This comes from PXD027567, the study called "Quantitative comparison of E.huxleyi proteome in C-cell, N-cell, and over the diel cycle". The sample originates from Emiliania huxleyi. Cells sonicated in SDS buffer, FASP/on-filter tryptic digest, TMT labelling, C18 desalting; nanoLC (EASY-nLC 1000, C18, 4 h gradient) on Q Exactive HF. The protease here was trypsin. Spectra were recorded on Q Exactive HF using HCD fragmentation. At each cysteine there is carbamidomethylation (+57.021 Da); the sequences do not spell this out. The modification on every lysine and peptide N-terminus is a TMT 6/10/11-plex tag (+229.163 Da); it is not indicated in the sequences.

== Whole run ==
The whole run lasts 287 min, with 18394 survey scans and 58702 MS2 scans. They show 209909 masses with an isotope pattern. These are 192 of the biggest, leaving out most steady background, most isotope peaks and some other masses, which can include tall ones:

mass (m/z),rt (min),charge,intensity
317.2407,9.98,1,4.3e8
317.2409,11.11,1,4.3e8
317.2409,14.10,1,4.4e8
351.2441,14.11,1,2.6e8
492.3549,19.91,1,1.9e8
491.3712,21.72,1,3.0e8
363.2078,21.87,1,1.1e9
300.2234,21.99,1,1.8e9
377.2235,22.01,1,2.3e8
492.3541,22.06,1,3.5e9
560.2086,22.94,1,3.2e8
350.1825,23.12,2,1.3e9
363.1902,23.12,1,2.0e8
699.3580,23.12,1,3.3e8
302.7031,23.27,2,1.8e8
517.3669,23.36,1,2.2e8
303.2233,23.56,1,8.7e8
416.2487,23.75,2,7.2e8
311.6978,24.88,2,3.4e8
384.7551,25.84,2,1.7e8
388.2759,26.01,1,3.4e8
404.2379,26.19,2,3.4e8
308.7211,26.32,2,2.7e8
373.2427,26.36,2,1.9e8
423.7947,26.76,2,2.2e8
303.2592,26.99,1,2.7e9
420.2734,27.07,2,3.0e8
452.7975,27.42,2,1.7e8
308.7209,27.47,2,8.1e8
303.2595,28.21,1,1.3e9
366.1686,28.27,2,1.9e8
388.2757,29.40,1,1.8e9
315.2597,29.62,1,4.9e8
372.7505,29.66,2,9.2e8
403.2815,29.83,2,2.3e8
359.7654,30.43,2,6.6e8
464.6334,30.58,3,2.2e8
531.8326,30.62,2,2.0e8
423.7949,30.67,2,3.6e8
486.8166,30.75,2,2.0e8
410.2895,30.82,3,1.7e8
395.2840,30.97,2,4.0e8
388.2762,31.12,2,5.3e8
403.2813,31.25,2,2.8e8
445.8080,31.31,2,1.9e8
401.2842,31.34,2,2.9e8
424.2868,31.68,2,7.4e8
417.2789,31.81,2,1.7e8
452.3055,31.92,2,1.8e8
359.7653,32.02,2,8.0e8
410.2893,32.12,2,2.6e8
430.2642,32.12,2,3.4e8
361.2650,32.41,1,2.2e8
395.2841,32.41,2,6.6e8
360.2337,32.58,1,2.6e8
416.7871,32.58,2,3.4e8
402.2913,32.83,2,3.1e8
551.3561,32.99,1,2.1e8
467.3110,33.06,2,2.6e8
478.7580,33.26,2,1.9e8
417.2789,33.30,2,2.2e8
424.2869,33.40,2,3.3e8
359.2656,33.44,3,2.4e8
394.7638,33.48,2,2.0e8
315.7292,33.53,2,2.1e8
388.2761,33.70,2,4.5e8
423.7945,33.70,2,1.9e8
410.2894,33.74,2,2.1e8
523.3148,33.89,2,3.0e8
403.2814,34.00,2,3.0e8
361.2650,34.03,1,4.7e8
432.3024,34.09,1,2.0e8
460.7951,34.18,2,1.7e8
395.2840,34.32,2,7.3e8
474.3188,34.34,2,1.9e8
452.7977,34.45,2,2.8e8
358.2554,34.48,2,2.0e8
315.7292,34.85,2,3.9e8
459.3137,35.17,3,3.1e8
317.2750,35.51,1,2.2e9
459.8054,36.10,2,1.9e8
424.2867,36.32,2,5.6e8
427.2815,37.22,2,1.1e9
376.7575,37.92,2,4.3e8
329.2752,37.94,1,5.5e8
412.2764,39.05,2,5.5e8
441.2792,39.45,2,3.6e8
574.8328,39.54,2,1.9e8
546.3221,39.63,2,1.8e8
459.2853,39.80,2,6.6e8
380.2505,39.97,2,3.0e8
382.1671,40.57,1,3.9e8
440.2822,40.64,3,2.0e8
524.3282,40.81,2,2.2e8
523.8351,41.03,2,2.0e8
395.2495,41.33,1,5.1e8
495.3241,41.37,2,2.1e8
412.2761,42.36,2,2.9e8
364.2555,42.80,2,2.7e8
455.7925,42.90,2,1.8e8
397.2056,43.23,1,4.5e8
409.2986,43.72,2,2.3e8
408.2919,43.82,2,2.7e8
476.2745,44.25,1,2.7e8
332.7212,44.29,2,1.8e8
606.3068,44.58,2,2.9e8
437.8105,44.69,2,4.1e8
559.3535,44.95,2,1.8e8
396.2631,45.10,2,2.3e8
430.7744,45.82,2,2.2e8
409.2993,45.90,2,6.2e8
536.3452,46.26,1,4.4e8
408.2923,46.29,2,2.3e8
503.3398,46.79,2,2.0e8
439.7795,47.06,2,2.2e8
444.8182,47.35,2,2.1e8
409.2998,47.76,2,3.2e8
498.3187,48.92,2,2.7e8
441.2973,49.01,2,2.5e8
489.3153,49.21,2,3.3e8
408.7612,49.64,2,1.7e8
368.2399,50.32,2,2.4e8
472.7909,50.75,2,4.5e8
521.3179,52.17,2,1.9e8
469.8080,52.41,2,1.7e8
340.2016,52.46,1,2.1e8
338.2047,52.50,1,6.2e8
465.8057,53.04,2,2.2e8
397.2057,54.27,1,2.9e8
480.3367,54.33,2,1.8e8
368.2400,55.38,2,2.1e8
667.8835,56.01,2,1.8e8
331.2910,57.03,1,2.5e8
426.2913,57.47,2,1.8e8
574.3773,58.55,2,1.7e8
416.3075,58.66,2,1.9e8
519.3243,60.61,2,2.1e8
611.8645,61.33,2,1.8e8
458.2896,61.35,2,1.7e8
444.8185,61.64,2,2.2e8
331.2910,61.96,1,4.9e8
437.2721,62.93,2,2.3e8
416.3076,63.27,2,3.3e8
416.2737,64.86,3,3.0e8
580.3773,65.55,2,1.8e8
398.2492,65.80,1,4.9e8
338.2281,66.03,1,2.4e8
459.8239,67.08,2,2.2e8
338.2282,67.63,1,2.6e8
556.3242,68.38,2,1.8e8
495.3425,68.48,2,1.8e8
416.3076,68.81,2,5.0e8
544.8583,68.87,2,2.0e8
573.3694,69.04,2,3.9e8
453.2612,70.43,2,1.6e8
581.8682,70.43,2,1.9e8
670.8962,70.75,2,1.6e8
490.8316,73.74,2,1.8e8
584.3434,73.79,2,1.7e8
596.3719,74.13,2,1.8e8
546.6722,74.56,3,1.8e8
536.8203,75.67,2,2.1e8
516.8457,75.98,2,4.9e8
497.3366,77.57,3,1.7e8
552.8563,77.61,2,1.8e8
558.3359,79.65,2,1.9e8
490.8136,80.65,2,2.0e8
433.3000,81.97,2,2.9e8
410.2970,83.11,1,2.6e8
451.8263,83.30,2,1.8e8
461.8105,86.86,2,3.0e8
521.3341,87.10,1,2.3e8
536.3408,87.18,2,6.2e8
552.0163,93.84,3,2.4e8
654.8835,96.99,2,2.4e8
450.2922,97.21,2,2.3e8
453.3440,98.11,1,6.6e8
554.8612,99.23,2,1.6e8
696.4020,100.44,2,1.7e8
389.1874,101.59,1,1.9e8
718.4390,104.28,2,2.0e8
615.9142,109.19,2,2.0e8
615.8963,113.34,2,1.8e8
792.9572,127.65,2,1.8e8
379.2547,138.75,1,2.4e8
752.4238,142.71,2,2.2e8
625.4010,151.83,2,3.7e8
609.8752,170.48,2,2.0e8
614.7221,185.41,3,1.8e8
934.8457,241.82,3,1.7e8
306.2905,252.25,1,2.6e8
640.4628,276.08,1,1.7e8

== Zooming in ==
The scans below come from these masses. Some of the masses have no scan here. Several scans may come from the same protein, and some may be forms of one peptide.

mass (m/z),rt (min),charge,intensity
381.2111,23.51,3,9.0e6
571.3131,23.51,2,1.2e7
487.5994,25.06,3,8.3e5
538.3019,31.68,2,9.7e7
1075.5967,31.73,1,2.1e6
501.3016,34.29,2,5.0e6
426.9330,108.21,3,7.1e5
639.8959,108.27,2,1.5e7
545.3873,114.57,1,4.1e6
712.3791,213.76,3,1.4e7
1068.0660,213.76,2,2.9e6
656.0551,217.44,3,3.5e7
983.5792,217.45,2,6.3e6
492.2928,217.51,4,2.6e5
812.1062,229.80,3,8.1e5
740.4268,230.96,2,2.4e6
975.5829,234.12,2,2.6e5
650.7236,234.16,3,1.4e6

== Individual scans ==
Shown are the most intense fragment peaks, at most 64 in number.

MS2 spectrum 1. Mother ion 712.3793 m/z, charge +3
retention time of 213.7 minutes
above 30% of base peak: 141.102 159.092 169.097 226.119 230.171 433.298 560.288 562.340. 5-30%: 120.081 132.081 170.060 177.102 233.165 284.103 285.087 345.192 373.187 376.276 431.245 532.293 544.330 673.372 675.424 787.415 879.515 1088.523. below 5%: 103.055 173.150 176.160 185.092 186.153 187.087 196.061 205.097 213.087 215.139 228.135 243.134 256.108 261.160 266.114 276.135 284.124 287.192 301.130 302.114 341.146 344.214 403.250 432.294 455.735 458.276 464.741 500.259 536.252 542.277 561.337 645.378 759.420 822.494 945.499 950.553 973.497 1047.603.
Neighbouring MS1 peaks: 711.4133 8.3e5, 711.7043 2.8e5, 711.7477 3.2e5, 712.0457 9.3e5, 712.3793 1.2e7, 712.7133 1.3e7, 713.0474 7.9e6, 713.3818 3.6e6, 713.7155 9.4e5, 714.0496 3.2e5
Ions assigned: 376.28 -> y1 | 433.30 -> y2 | 562.34 -> y3 | 675.42 -> y4 | 822.49 -> y5 | 879.52 -> y6 | 950.55 -> y7 | 1047.60 -> y8 | 287.19 -> b1 | 344.21 -> b2 | 431.25 -> b3 | 560.29 -> b4 | 673.37 -> b5 | 787.42 -> b6 | 973.50 -> b7 | 1088.52 -> b8 | 544.33 -> y3-H2O | 542.28 -> b4-H2O | 403.25 -> a3 | 532.29 -> a4 | 645.38 -> a5 | 759.42 -> a6 | 945.50 -> a7 | 141.10 -> int. PA-CO | 169.10 -> int. PA | 177.10 -> int. GF-CO | 185.09 -> int. DP-CO | 205.10 -> int. GF | 213.09 -> int. DP | 215.14 -> int. EL-CO | 226.12 -> int. PAG | 228.14 -> int. LN | 233.17 -> int. FL-CO | 243.13 -> int. EL | 261.16 -> int. FL | 276.14 -> int. AGF | 284.12 -> int. DPA | 301.13 -> int. NW | 302.11 -> int. WD | 341.15 -> int. DPAG | 373.19 -> int. PAGF | 120.08 -> Imm-F | 159.09 -> Imm-W | 230.17 -> tag ion
Match: GGSELNWDPAGFLEGK - confident, 99%

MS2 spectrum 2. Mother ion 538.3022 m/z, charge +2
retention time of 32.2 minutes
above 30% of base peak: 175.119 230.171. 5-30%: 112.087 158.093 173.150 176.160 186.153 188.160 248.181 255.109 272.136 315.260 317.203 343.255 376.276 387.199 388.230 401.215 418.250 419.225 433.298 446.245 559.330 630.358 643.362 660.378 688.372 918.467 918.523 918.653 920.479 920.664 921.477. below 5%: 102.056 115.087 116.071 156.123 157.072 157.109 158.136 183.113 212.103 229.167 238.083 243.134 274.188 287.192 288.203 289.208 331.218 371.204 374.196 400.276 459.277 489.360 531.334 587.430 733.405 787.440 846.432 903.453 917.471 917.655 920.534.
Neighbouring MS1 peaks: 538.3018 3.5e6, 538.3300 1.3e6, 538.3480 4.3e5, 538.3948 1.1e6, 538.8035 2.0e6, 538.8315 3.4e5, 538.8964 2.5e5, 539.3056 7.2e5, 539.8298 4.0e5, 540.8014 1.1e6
Ions assigned: 175.12 -> y1 | 388.23 -> y3 | 630.36 -> y5 | 317.20 -> b1 | 446.25 -> b2 | 559.33 -> b3 | 688.37 -> b4 | 787.44 -> b5 | 157.11 -> y1-H2O | 158.09 -> y1-NH3 | 272.14 -> y2-NH3 | 371.20 -> y3-NH3 | 289.21 -> a1 | 418.25 -> a2 | 531.33 -> a3 | 660.38 -> a4 | 102.06 -> Imm-E | 112.09 -> Imm-R-NH3 | 230.17 -> tag ion
Match: SELEVNR - confident, 98%

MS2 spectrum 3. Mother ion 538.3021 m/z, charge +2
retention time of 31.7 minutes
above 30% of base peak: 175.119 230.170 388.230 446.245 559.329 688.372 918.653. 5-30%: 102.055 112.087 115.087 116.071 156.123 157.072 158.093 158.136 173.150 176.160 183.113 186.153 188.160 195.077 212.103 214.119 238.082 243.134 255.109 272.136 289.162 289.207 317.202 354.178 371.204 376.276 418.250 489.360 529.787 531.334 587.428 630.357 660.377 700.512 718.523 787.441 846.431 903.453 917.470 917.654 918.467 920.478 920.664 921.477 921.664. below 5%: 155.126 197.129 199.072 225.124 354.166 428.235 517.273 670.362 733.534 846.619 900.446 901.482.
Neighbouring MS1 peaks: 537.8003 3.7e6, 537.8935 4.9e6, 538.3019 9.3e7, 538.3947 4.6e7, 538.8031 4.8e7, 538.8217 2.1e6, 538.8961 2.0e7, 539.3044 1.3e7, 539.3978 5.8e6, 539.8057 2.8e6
Same precursor as scan 2. The peaks in common include scan 2's b1, b2, b3, b4, b5, y1, y3 and y5.
Ions assigned: 175.12 -> y1 | 289.16 -> y2 | 388.23 -> y3 | 517.27 -> y4 | 630.36 -> y5 | 317.20 -> b1 | 446.25 -> b2 | 559.33 -> b3 | 688.37 -> b4 | 787.44 -> b5 | 901.48 -> b6 | 158.09 -> y1-NH3 | 272.14 -> y2-NH3 | 371.20 -> y3-NH3 | 428.24 -> b2-H2O | 670.36 -> b4-H2O | 289.21 -> a1 | 418.25 -> a2 | 531.33 -> a3 | 660.38 -> a4 | 529.79 -> precursor-NH3 2+ | 214.12 -> int. VN | 225.12 -> int. EL-H2O | 243.13 -> int. EL | 102.06 -> Imm-E | 112.09 -> Imm-R-NH3 | 230.17 -> tag ion
Match: SELEVNR - confident, 99%

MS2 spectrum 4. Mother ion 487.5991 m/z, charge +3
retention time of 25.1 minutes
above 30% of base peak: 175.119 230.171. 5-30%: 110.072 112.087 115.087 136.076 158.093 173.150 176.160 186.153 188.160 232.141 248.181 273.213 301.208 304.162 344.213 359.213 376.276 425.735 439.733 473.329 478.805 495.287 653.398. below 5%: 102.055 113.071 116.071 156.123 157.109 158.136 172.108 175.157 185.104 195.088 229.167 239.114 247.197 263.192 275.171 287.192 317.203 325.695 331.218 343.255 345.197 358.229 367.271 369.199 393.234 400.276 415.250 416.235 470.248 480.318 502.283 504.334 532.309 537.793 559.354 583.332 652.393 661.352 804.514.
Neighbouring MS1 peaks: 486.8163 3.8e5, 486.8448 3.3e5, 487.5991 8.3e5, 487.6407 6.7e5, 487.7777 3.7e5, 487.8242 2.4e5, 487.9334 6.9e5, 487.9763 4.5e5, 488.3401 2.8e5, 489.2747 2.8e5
Ions assigned: 175.12 -> y1 | 232.14 -> y2 | 369.20 -> y3 | 185.10 -> y3 2+ | 470.25 -> y4 | 583.33 -> y5 | 393.23 -> b1 | 275.17 -> b2 2+ | 439.73 -> b5 2+ | 157.11 -> y1-H2O | 158.09 -> y1-NH3 | 532.31 -> b2-NH3 | 661.35 -> b3-NH3 | 537.79 -> b7-H2O 2+ | 102.06 -> Imm-E | 110.07 -> Imm-H | 112.09 -> Imm-R-NH3 | 136.08 -> Imm-Y | 230.17 -> tag ion
Match: YREAELTHGR - confident, 99%

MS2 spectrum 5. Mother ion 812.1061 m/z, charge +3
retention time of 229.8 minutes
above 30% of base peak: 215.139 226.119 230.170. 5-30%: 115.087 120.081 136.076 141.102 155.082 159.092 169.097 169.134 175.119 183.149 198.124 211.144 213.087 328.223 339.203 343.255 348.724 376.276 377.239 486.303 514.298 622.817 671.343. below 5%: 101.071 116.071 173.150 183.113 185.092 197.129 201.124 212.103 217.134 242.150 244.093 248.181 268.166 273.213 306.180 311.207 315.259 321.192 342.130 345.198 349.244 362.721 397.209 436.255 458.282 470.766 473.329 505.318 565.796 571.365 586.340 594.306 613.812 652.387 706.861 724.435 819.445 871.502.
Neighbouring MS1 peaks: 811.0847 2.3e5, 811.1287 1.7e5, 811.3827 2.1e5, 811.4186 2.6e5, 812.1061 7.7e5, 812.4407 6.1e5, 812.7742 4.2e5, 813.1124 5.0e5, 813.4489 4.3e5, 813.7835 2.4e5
Ions assigned: 215.14 -> y2 | 328.22 -> y3 | 377.24 -> b1 | 514.30 -> b2 | 306.18 -> b3 2+ | 724.44 -> b4 | 362.72 -> b4 2+ | 871.50 -> b5 | 436.26 -> b5 2+ | 565.80 -> b8 2+ | 594.31 -> b9 2+ | 622.82 -> b10 2+ | 671.34 -> b11 2+ | 706.86 -> b12 2+ | 197.13 -> y2-H2O | 470.77 -> b6-H2O 2+ | 613.81 -> b10-H2O 2+ | 349.24 -> a1 | 486.30 -> a2 | 212.10 -> int. GGP | 226.12 -> int. GPA | 339.20 -> int. QIP | 397.21 -> int. PAID | 101.07 -> Imm-Q | 120.08 -> Imm-F | 230.17 -> tag ion
Match: FHPLFSGDGGPAIDQIPQLPV - confident, 99%

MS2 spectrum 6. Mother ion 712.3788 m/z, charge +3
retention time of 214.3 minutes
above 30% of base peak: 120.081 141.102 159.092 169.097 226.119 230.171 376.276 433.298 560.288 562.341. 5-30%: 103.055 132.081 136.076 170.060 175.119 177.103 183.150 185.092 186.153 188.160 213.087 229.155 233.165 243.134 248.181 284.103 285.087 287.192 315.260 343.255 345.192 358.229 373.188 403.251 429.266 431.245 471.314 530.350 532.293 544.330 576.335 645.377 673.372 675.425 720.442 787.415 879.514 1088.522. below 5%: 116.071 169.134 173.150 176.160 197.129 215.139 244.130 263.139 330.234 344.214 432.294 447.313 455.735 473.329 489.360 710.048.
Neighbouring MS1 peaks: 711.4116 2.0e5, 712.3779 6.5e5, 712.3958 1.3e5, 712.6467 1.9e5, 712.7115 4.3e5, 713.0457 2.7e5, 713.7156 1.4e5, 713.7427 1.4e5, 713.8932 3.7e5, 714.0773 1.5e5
Same precursor as scan 1. Recurring here: scan 1's b5, b6, b8, y1, y2, y3, y4 and y6.
Ions assigned: 376.28 -> y1 | 433.30 -> y2 | 562.34 -> y3 | 675.43 -> y4 | 879.51 -> y6 | 287.19 -> b1 | 344.21 -> b2 | 431.25 -> b3 | 560.29 -> b4 | 673.37 -> b5 | 787.42 -> b6 | 1088.52 -> b8 | 544.33 -> y3-H2O | 403.25 -> a3 | 532.29 -> a4 | 645.38 -> a5 | 141.10 -> int. PA-CO | 169.10 -> int. PA | 185.09 -> int. DP-CO | 213.09 -> int. DP | 215.14 -> int. EL-CO | 226.12 -> int. PAG | 243.13 -> int. EL | 373.19 -> int. PAGF | 120.08 -> Imm-F | 159.09 -> Imm-W | 230.17 -> tag ion
Match: GGSELNWDPAGFLEGK - confident, 99%

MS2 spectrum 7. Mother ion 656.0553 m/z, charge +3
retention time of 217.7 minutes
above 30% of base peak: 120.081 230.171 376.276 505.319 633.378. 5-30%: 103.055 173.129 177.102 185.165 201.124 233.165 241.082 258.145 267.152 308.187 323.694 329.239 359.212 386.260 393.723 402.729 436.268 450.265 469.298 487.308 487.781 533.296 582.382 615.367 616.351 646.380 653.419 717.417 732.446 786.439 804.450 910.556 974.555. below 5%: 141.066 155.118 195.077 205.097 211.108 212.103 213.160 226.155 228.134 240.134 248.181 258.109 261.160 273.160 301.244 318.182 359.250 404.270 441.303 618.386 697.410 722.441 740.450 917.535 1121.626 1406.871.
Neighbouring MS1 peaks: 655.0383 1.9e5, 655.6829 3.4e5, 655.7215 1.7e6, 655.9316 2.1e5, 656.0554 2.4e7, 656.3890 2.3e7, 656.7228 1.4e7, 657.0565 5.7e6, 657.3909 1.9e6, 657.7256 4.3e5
Ions assigned: 376.28 -> y1 | 505.32 -> y2 | 633.38 -> y3 | 732.45 -> y4 | 329.24 -> b1 | 386.26 -> b2 | 533.30 -> b3 | 646.38 -> b4 | 717.42 -> b5 | 804.45 -> b6 | 917.54 -> b7 | 974.56 -> b8 | 1121.63 -> b9 | 359.25 -> y1-NH3 | 487.31 -> y2-H2O | 615.37 -> y3-H2O | 616.35 -> y3-NH3 | 308.19 -> y3-H2O 2+ | 469.30 -> b3-CH4SO | 582.38 -> b4-CH4SO | 653.42 -> b5-CH4SO | 740.45 -> b6-CH4SO | 786.44 -> b6-H2O | 910.56 -> b8-CH4SO | 301.24 -> a1 | 618.39 -> a4 | 173.13 -> int. SL-CO | 177.10 -> int. GF-CO | 185.17 -> int. LV-CO | 201.12 -> int. SL | 205.10 -> int. GF | 213.16 -> int. LV | 228.13 -> int. VQ | 233.17 -> int. FL-CO | 240.13 -> int. SLG-H2O | 258.11 -> int. QE | 258.15 -> int. SLG | 261.16 -> int. FL | 318.18 -> int. LGF | 120.08 -> Imm-F | 230.17 -> tag ion
Match: VGM(ox)LASLGFLVQEK - confident, 99%

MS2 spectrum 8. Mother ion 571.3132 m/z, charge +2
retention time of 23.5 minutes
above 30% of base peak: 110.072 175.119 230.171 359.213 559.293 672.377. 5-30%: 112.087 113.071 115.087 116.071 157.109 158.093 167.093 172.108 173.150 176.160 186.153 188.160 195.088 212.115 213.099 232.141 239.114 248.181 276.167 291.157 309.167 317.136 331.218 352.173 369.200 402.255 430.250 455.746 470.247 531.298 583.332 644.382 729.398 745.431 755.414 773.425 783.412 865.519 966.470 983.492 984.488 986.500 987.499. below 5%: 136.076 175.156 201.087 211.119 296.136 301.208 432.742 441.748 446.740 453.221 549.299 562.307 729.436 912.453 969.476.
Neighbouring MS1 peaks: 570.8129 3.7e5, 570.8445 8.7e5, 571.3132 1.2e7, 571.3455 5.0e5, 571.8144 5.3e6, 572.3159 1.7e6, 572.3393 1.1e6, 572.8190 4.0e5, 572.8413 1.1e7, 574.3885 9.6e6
Relative to scan 4, this peptide measures about 319.16 Da lighter. Recurring here: that scan's y1, y2, y3, y4 and y5.
Ions assigned: 175.12 -> y1 | 232.14 -> y2 | 369.20 -> y3 | 470.25 -> y4 | 583.33 -> y5 | 783.41 -> y7 | 359.21 -> b1 | 430.25 -> b2 | 559.29 -> b3 | 672.38 -> b4 | 773.43 -> b5 | 455.75 -> b6 2+ | 157.11 -> y1-H2O | 158.09 -> y1-NH3 | 352.17 -> y3-NH3 | 453.22 -> y4-NH3 | 755.41 -> b5-H2O | 446.74 -> b6-H2O 2+ | 331.22 -> a1 | 402.26 -> a2 | 531.30 -> a3 | 644.38 -> a4 | 745.43 -> a5 | 562.31 -> precursor-H2O 2+ | 167.09 -> int. HG-CO | 195.09 -> int. HG | 201.09 -> int. AE | 211.12 -> int. TH-CO | 239.11 -> int. TH | 296.14 -> int. THG | 110.07 -> Imm-H | 112.09 -> Imm-R-NH3 | 230.17 -> tag ion
Match: EAELTHGR - confident, 99%

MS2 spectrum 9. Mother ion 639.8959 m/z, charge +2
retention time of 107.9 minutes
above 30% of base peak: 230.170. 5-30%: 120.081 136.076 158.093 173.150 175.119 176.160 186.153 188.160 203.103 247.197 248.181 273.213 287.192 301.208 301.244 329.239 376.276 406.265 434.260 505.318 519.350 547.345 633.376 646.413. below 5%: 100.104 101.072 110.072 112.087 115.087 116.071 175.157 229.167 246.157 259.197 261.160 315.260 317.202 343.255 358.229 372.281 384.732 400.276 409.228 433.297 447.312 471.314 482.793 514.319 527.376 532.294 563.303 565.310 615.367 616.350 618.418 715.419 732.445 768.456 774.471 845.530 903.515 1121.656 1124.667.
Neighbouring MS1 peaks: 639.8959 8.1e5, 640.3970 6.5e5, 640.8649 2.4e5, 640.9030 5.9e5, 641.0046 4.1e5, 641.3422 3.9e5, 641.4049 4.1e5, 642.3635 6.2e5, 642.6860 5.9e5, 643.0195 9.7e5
Compared with scan 7, this peptide measures about 687.37 Da lighter. Recurring here: that scan's y1, y2, y3 and y4. Moved by the same mass: scan 7's b8 to 287.19 (b1 here), b9 to 434.26 (b2 here).
Ions assigned: 376.28 -> y1 | 505.32 -> y2 | 633.38 -> y3 | 732.45 -> y4 | 845.53 -> y5 | 287.19 -> b1 | 434.26 -> b2 | 547.35 -> b3 | 646.41 -> b4 | 774.47 -> b5 | 903.52 -> b6 | 615.37 -> y3-H2O | 616.35 -> y3-NH3 | 715.42 -> y4-NH3 | 259.20 -> a1 | 406.27 -> a2 | 519.35 -> a3 | 618.42 -> a4 | 101.07 -> Imm-Q | 120.08 -> Imm-F | 230.17 -> tag ion
Match: GFLVQEK - confident, 99%

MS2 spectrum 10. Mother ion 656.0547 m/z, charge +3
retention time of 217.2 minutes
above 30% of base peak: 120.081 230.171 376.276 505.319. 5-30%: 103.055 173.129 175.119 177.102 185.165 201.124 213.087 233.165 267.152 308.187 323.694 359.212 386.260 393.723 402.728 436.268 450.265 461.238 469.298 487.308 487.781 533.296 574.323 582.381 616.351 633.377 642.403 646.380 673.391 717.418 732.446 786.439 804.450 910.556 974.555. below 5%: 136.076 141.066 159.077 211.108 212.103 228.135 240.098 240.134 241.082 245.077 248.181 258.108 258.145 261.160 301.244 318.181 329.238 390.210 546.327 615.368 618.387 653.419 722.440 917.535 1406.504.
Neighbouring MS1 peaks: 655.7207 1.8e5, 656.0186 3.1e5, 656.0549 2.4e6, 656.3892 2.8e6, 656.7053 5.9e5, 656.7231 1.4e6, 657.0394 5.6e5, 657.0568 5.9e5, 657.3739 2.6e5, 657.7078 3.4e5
The same precursor as scan 7. Shared peaks include scan 7's b5, b6, b7, b8, y1, y2, y3 and y4.
Ions assigned: 376.28 -> y1 | 505.32 -> y2 | 633.38 -> y3 | 732.45 -> y4 | 329.24 -> b1 | 386.26 -> b2 | 533.30 -> b3 | 646.38 -> b4 | 717.42 -> b5 | 804.45 -> b6 | 917.54 -> b7 | 974.56 -> b8 | 487.31 -> y2-H2O | 615.37 -> y3-H2O | 616.35 -> y3-NH3 | 308.19 -> y3-H2O 2+ | 469.30 -> b3-CH4SO | 582.38 -> b4-CH4SO | 653.42 -> b5-CH4SO | 786.44 -> b6-H2O | 910.56 -> b8-CH4SO | 301.24 -> a1 | 618.39 -> a4 | 141.07 -> int. AS-H2O | 159.08 -> int. AS | 173.13 -> int. SL-CO | 201.12 -> int. SL | 228.14 -> int. VQ | 233.17 -> int. FL-CO | 240.10 -> int. QE-H2O | 240.13 -> int. SLG-H2O | 258.11 -> int. QE | 258.15 -> int. SLG | 261.16 -> int. FL | 318.18 -> int. LGF | 120.08 -> Imm-F | 230.17 -> tag ion
Match: VGM(ox)LASLGFLVQEK - confident, 99%

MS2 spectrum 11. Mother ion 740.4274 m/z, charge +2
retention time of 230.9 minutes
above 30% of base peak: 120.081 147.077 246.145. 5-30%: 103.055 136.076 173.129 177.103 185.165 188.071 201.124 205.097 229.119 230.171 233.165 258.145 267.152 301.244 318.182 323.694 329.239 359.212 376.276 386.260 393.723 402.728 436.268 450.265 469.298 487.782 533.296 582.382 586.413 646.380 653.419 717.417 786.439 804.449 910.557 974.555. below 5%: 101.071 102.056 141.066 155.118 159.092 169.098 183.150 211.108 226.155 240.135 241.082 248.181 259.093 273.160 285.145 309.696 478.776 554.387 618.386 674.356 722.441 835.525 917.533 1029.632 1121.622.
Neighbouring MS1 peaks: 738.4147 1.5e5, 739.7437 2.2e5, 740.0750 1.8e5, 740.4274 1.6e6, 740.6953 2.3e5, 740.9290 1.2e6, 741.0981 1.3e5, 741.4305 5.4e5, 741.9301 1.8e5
Against scan 10, the neutral mass is about 486.30 Da lighter. Recurring here: that scan's b1, b2, b3, b4, b5, b6, b7 and b8. Shifted by that mass: that scan's y3 to 147.08 (y1 here), y4 to 246.15 (y2 here).
Ions assigned: 147.08 -> y1 | 246.15 -> y2 | 329.24 -> b1 | 386.26 -> b2 | 533.30 -> b3 | 646.38 -> b4 | 717.42 -> b5 | 804.45 -> b6 | 917.53 -> b7 | 974.56 -> b8 | 1121.62 -> b9 | 229.12 -> y2-NH3 | 469.30 -> b3-CH4SO | 582.38 -> b4-CH4SO | 653.42 -> b5-CH4SO | 786.44 -> b6-H2O | 910.56 -> b8-CH4SO | 301.24 -> a1 | 618.39 -> a4 | 173.13 -> int. SL-CO | 177.10 -> int. GF-CO | 201.12 -> int. SL | 205.10 -> int. GF | 240.14 -> int. SLG-H2O | 258.15 -> int. SLG | 318.18 -> int. LGF | 101.07 -> Imm-Q | 120.08 -> Imm-F | 230.17 -> tag ion
Match: VGM(ox)LASLGFLVQ - confident, 99%

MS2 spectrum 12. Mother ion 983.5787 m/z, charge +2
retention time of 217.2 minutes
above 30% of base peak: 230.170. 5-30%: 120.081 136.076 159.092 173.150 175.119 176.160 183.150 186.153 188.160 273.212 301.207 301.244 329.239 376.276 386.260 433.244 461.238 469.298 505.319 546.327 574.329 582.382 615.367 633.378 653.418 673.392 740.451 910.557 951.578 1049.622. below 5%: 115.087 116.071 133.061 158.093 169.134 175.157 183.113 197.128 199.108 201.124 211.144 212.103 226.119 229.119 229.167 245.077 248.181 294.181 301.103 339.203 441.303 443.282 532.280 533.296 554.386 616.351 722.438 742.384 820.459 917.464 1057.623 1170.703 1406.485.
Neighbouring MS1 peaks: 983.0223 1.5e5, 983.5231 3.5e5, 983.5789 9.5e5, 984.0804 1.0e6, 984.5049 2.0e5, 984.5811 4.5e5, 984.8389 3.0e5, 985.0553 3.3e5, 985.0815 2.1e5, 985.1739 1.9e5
The same neutral mass as scan 10, in a different charge state and at about the same time. Shared peaks include scan 10's b1, b2, b3, y1, y2 and y3.
Ions assigned: 376.28 -> y1 | 505.32 -> y2 | 633.38 -> y3 | 1049.62 -> y7 | 329.24 -> b1 | 386.26 -> b2 | 533.30 -> b3 | 615.37 -> y3-H2O | 616.35 -> y3-NH3 | 469.30 -> b3-CH4SO | 582.38 -> b4-CH4SO | 653.42 -> b5-CH4SO | 740.45 -> b6-CH4SO | 910.56 -> b8-CH4SO | 1057.62 -> b9-CH4SO | 1170.70 -> b10-CH4SO | 301.24 -> a1 | 951.58 -> precursor-CH4SO 2+ | 120.08 -> Imm-F | 230.17 -> tag ion
Match: VGM(ox)LASLGFLVQEK - confident, 99%

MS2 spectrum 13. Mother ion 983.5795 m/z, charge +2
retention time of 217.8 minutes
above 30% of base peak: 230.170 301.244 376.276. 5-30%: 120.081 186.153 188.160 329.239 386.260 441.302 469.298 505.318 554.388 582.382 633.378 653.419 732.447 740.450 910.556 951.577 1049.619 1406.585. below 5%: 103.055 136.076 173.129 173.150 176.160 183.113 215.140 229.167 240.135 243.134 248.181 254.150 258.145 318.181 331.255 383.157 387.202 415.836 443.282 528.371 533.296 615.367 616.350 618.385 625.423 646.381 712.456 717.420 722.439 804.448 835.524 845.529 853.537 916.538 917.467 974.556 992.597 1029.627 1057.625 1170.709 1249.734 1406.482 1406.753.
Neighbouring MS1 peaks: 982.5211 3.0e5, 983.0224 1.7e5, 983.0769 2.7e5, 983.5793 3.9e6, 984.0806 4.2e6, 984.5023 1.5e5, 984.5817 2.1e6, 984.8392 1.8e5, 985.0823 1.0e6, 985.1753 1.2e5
Same neutral mass as scan 7, in a different charge state and at about the same time. The peaks in common include scan 7's b4, b5, b6, b8, y1, y2, y3 and y4.
Ions assigned: 376.28 -> y1 | 505.32 -> y2 | 633.38 -> y3 | 732.45 -> y4 | 845.53 -> y5 | 992.60 -> y6 | 1049.62 -> y7 | 1249.73 -> y9 | 329.24 -> b1 | 386.26 -> b2 | 533.30 -> b3 | 646.38 -> b4 | 717.42 -> b5 | 804.45 -> b6 | 974.56 -> b8 | 615.37 -> y3-H2O | 616.35 -> y3-NH3 | 469.30 -> b3-CH4SO | 582.38 -> b4-CH4SO | 653.42 -> b5-CH4SO | 740.45 -> b6-CH4SO | 853.54 -> b7-CH4SO | 910.56 -> b8-CH4SO | 1057.63 -> b9-CH4SO | 1170.71 -> b10-CH4SO | 301.24 -> a1 | 618.39 -> a4 | 951.58 -> precursor-CH4SO 2+ | 240.14 -> int. SLG-H2O | 258.15 -> int. SLG | 318.18 -> int. LGF | 120.08 -> Imm-F | 230.17 -> tag ion
Match: VGM(ox)LASLGFLVQEK - confident, 99%

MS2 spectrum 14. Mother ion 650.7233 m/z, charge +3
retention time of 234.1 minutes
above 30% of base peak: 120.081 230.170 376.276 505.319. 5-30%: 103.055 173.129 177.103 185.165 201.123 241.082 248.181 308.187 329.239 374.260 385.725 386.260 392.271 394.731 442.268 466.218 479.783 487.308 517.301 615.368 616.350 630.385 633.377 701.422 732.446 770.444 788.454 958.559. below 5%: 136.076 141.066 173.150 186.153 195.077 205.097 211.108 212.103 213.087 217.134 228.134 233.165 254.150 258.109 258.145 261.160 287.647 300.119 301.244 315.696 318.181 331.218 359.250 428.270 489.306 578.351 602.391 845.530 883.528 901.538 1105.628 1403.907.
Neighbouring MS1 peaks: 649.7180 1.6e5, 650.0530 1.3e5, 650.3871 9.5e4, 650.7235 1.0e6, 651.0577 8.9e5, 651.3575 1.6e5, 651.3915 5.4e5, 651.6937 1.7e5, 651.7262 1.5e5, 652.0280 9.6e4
Against scan 10, this peptide measures about 15.99 Da lighter. Shared peaks include that scan's b1, b2, y1, y2, y3 and y4. Moved by the same mass: scan 10's b3 to 517.30, b4 to 630.39, b5 to 701.42, b6 to 788.45, b7 to 901.54.
Ions assigned: 376.28 -> y1 | 505.32 -> y2 | 633.38 -> y3 | 732.45 -> y4 | 845.53 -> y5 | 329.24 -> b1 | 386.26 -> b2 | 517.30 -> b3 | 630.39 -> b4 | 701.42 -> b5 | 788.45 -> b6 | 901.54 -> b7 | 958.56 -> b8 | 1105.63 -> b9 | 359.25 -> y1-NH3 | 487.31 -> y2-H2O | 615.37 -> y3-H2O | 616.35 -> y3-NH3 | 308.19 -> y3-H2O 2+ | 770.44 -> b6-H2O | 883.53 -> b7-H2O | 301.24 -> a1 | 489.31 -> a3 | 602.39 -> a4 | 173.13 -> int. SL-CO | 177.10 -> int. GF-CO | 201.12 -> int. SL | 205.10 -> int. GF | 228.13 -> int. VQ | 233.17 -> int. FL-CO | 258.11 -> int. QE | 258.15 -> int. SLG | 261.16 -> int. FL | 318.18 -> int. LGF | 120.08 -> Imm-F | 230.17 -> tag ion
Match: VGMLASLGFLVQEK - confident, 99%

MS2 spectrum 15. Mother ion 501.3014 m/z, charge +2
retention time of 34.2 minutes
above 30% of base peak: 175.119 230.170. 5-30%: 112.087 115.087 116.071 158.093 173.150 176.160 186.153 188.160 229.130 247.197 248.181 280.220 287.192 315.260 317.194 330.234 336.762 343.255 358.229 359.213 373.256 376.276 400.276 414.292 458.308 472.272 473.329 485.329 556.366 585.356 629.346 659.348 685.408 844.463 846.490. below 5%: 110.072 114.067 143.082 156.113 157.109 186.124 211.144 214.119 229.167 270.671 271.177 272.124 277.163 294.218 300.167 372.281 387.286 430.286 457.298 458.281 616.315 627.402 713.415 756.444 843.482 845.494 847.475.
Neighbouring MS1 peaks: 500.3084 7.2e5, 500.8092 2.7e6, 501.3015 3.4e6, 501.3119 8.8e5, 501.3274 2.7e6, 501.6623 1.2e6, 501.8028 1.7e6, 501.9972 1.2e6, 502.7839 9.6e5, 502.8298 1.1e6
Ions assigned: 175.12 -> y1 | 317.19 -> y3 | 659.35 -> y7 | 343.26 -> b1 | 414.29 -> b2 | 485.33 -> b3 | 556.37 -> b4 | 685.41 -> b5 | 756.44 -> b6 | 157.11 -> y1-H2O | 158.09 -> y1-NH3 | 229.13 -> y2-NH3 | 300.17 -> y3-NH3 | 315.26 -> a1 | 214.12 -> int. AAA | 272.12 -> int. AAE | 112.09 -> Imm-R-NH3 | 230.17 -> tag ion
Match: IAAAEAAR - possible, 55% / LAAAEAAR - unlikely, 30%
Leucine and isoleucine cannot be told apart here.

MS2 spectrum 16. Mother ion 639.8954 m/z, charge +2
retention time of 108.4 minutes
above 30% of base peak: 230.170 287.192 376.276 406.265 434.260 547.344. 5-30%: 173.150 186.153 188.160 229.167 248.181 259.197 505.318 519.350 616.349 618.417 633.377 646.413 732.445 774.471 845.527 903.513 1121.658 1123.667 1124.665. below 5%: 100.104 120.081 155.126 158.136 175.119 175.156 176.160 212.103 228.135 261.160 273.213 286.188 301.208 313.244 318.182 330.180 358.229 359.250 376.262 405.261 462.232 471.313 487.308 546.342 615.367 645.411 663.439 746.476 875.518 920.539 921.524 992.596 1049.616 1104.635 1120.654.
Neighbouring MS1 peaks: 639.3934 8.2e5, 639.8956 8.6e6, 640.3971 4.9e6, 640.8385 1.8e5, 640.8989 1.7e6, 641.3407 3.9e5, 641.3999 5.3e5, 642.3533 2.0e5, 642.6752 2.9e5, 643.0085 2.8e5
The same precursor as scan 9. Shared peaks include that scan's b4, b5, b6, y1, y2, y3, y4 and y5.
Ions assigned: 376.28 -> y1 | 505.32 -> y2 | 633.38 -> y3 | 732.45 -> y4 | 845.53 -> y5 | 992.60 -> y6 | 287.19 -> b1 | 434.26 -> b2 | 547.34 -> b3 | 646.41 -> b4 | 774.47 -> b5 | 903.51 -> b6 | 359.25 -> y1-NH3 | 487.31 -> y2-H2O | 615.37 -> y3-H2O | 616.35 -> y3-NH3 | 259.20 -> a1 | 406.27 -> a2 | 519.35 -> a3 | 618.42 -> a4 | 746.48 -> a5 | 875.52 -> a6 | 228.14 -> int. VQ | 261.16 -> int. FL | 120.08 -> Imm-F | 230.17 -> tag ion
Match: GFLVQEK - confident, 99%

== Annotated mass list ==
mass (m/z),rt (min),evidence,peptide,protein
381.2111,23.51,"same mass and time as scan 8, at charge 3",EAELTHGR,Lhcf75
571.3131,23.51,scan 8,EAELTHGR,Lhcf75
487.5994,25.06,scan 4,YREAELTHGR,Lhcf75
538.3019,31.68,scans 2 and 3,SELEVNR,Lhcf75
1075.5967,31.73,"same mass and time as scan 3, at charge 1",SELEVNR,Lhcf75
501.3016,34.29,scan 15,IAAAEAAR (I or L uncertain),Lhcf75
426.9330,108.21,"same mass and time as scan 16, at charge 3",GFLVQEK,Lhcf75
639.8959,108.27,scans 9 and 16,GFLVQEK,Lhcf75
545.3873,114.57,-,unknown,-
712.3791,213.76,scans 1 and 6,GGSELNWDPAGFLEGK,Lhcf75
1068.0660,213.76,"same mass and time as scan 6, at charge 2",GGSELNWDPAGFLEGK,Lhcf75
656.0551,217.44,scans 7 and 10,VGM(ox)LASLGFLVQEK,Lhcf75
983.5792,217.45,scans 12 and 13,VGM(ox)LASLGFLVQEK,Lhcf75
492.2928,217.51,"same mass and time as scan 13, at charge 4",VGM(ox)LASLGFLVQEK,Lhcf75
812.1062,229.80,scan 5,FHPLFSGDGGPAIDQIPQLPV,Lhcf75
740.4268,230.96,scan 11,VGM(ox)LASLGFLVQ,Lhcf75
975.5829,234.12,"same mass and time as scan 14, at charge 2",VGMLASLGFLVQEK,Lhcf75
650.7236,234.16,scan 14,VGMLASLGFLVQEK,Lhcf75

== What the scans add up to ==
- Scans 1, 2, 3, 4, 5, 6, 7, 8, 9, 10, 11, 12, 13, 14, 15 and 16: 9 peptides of Light harvesting protein (Lhcf75, R1EFU9). These scans cover residues 52-119 and 129-136 of its 221 residues.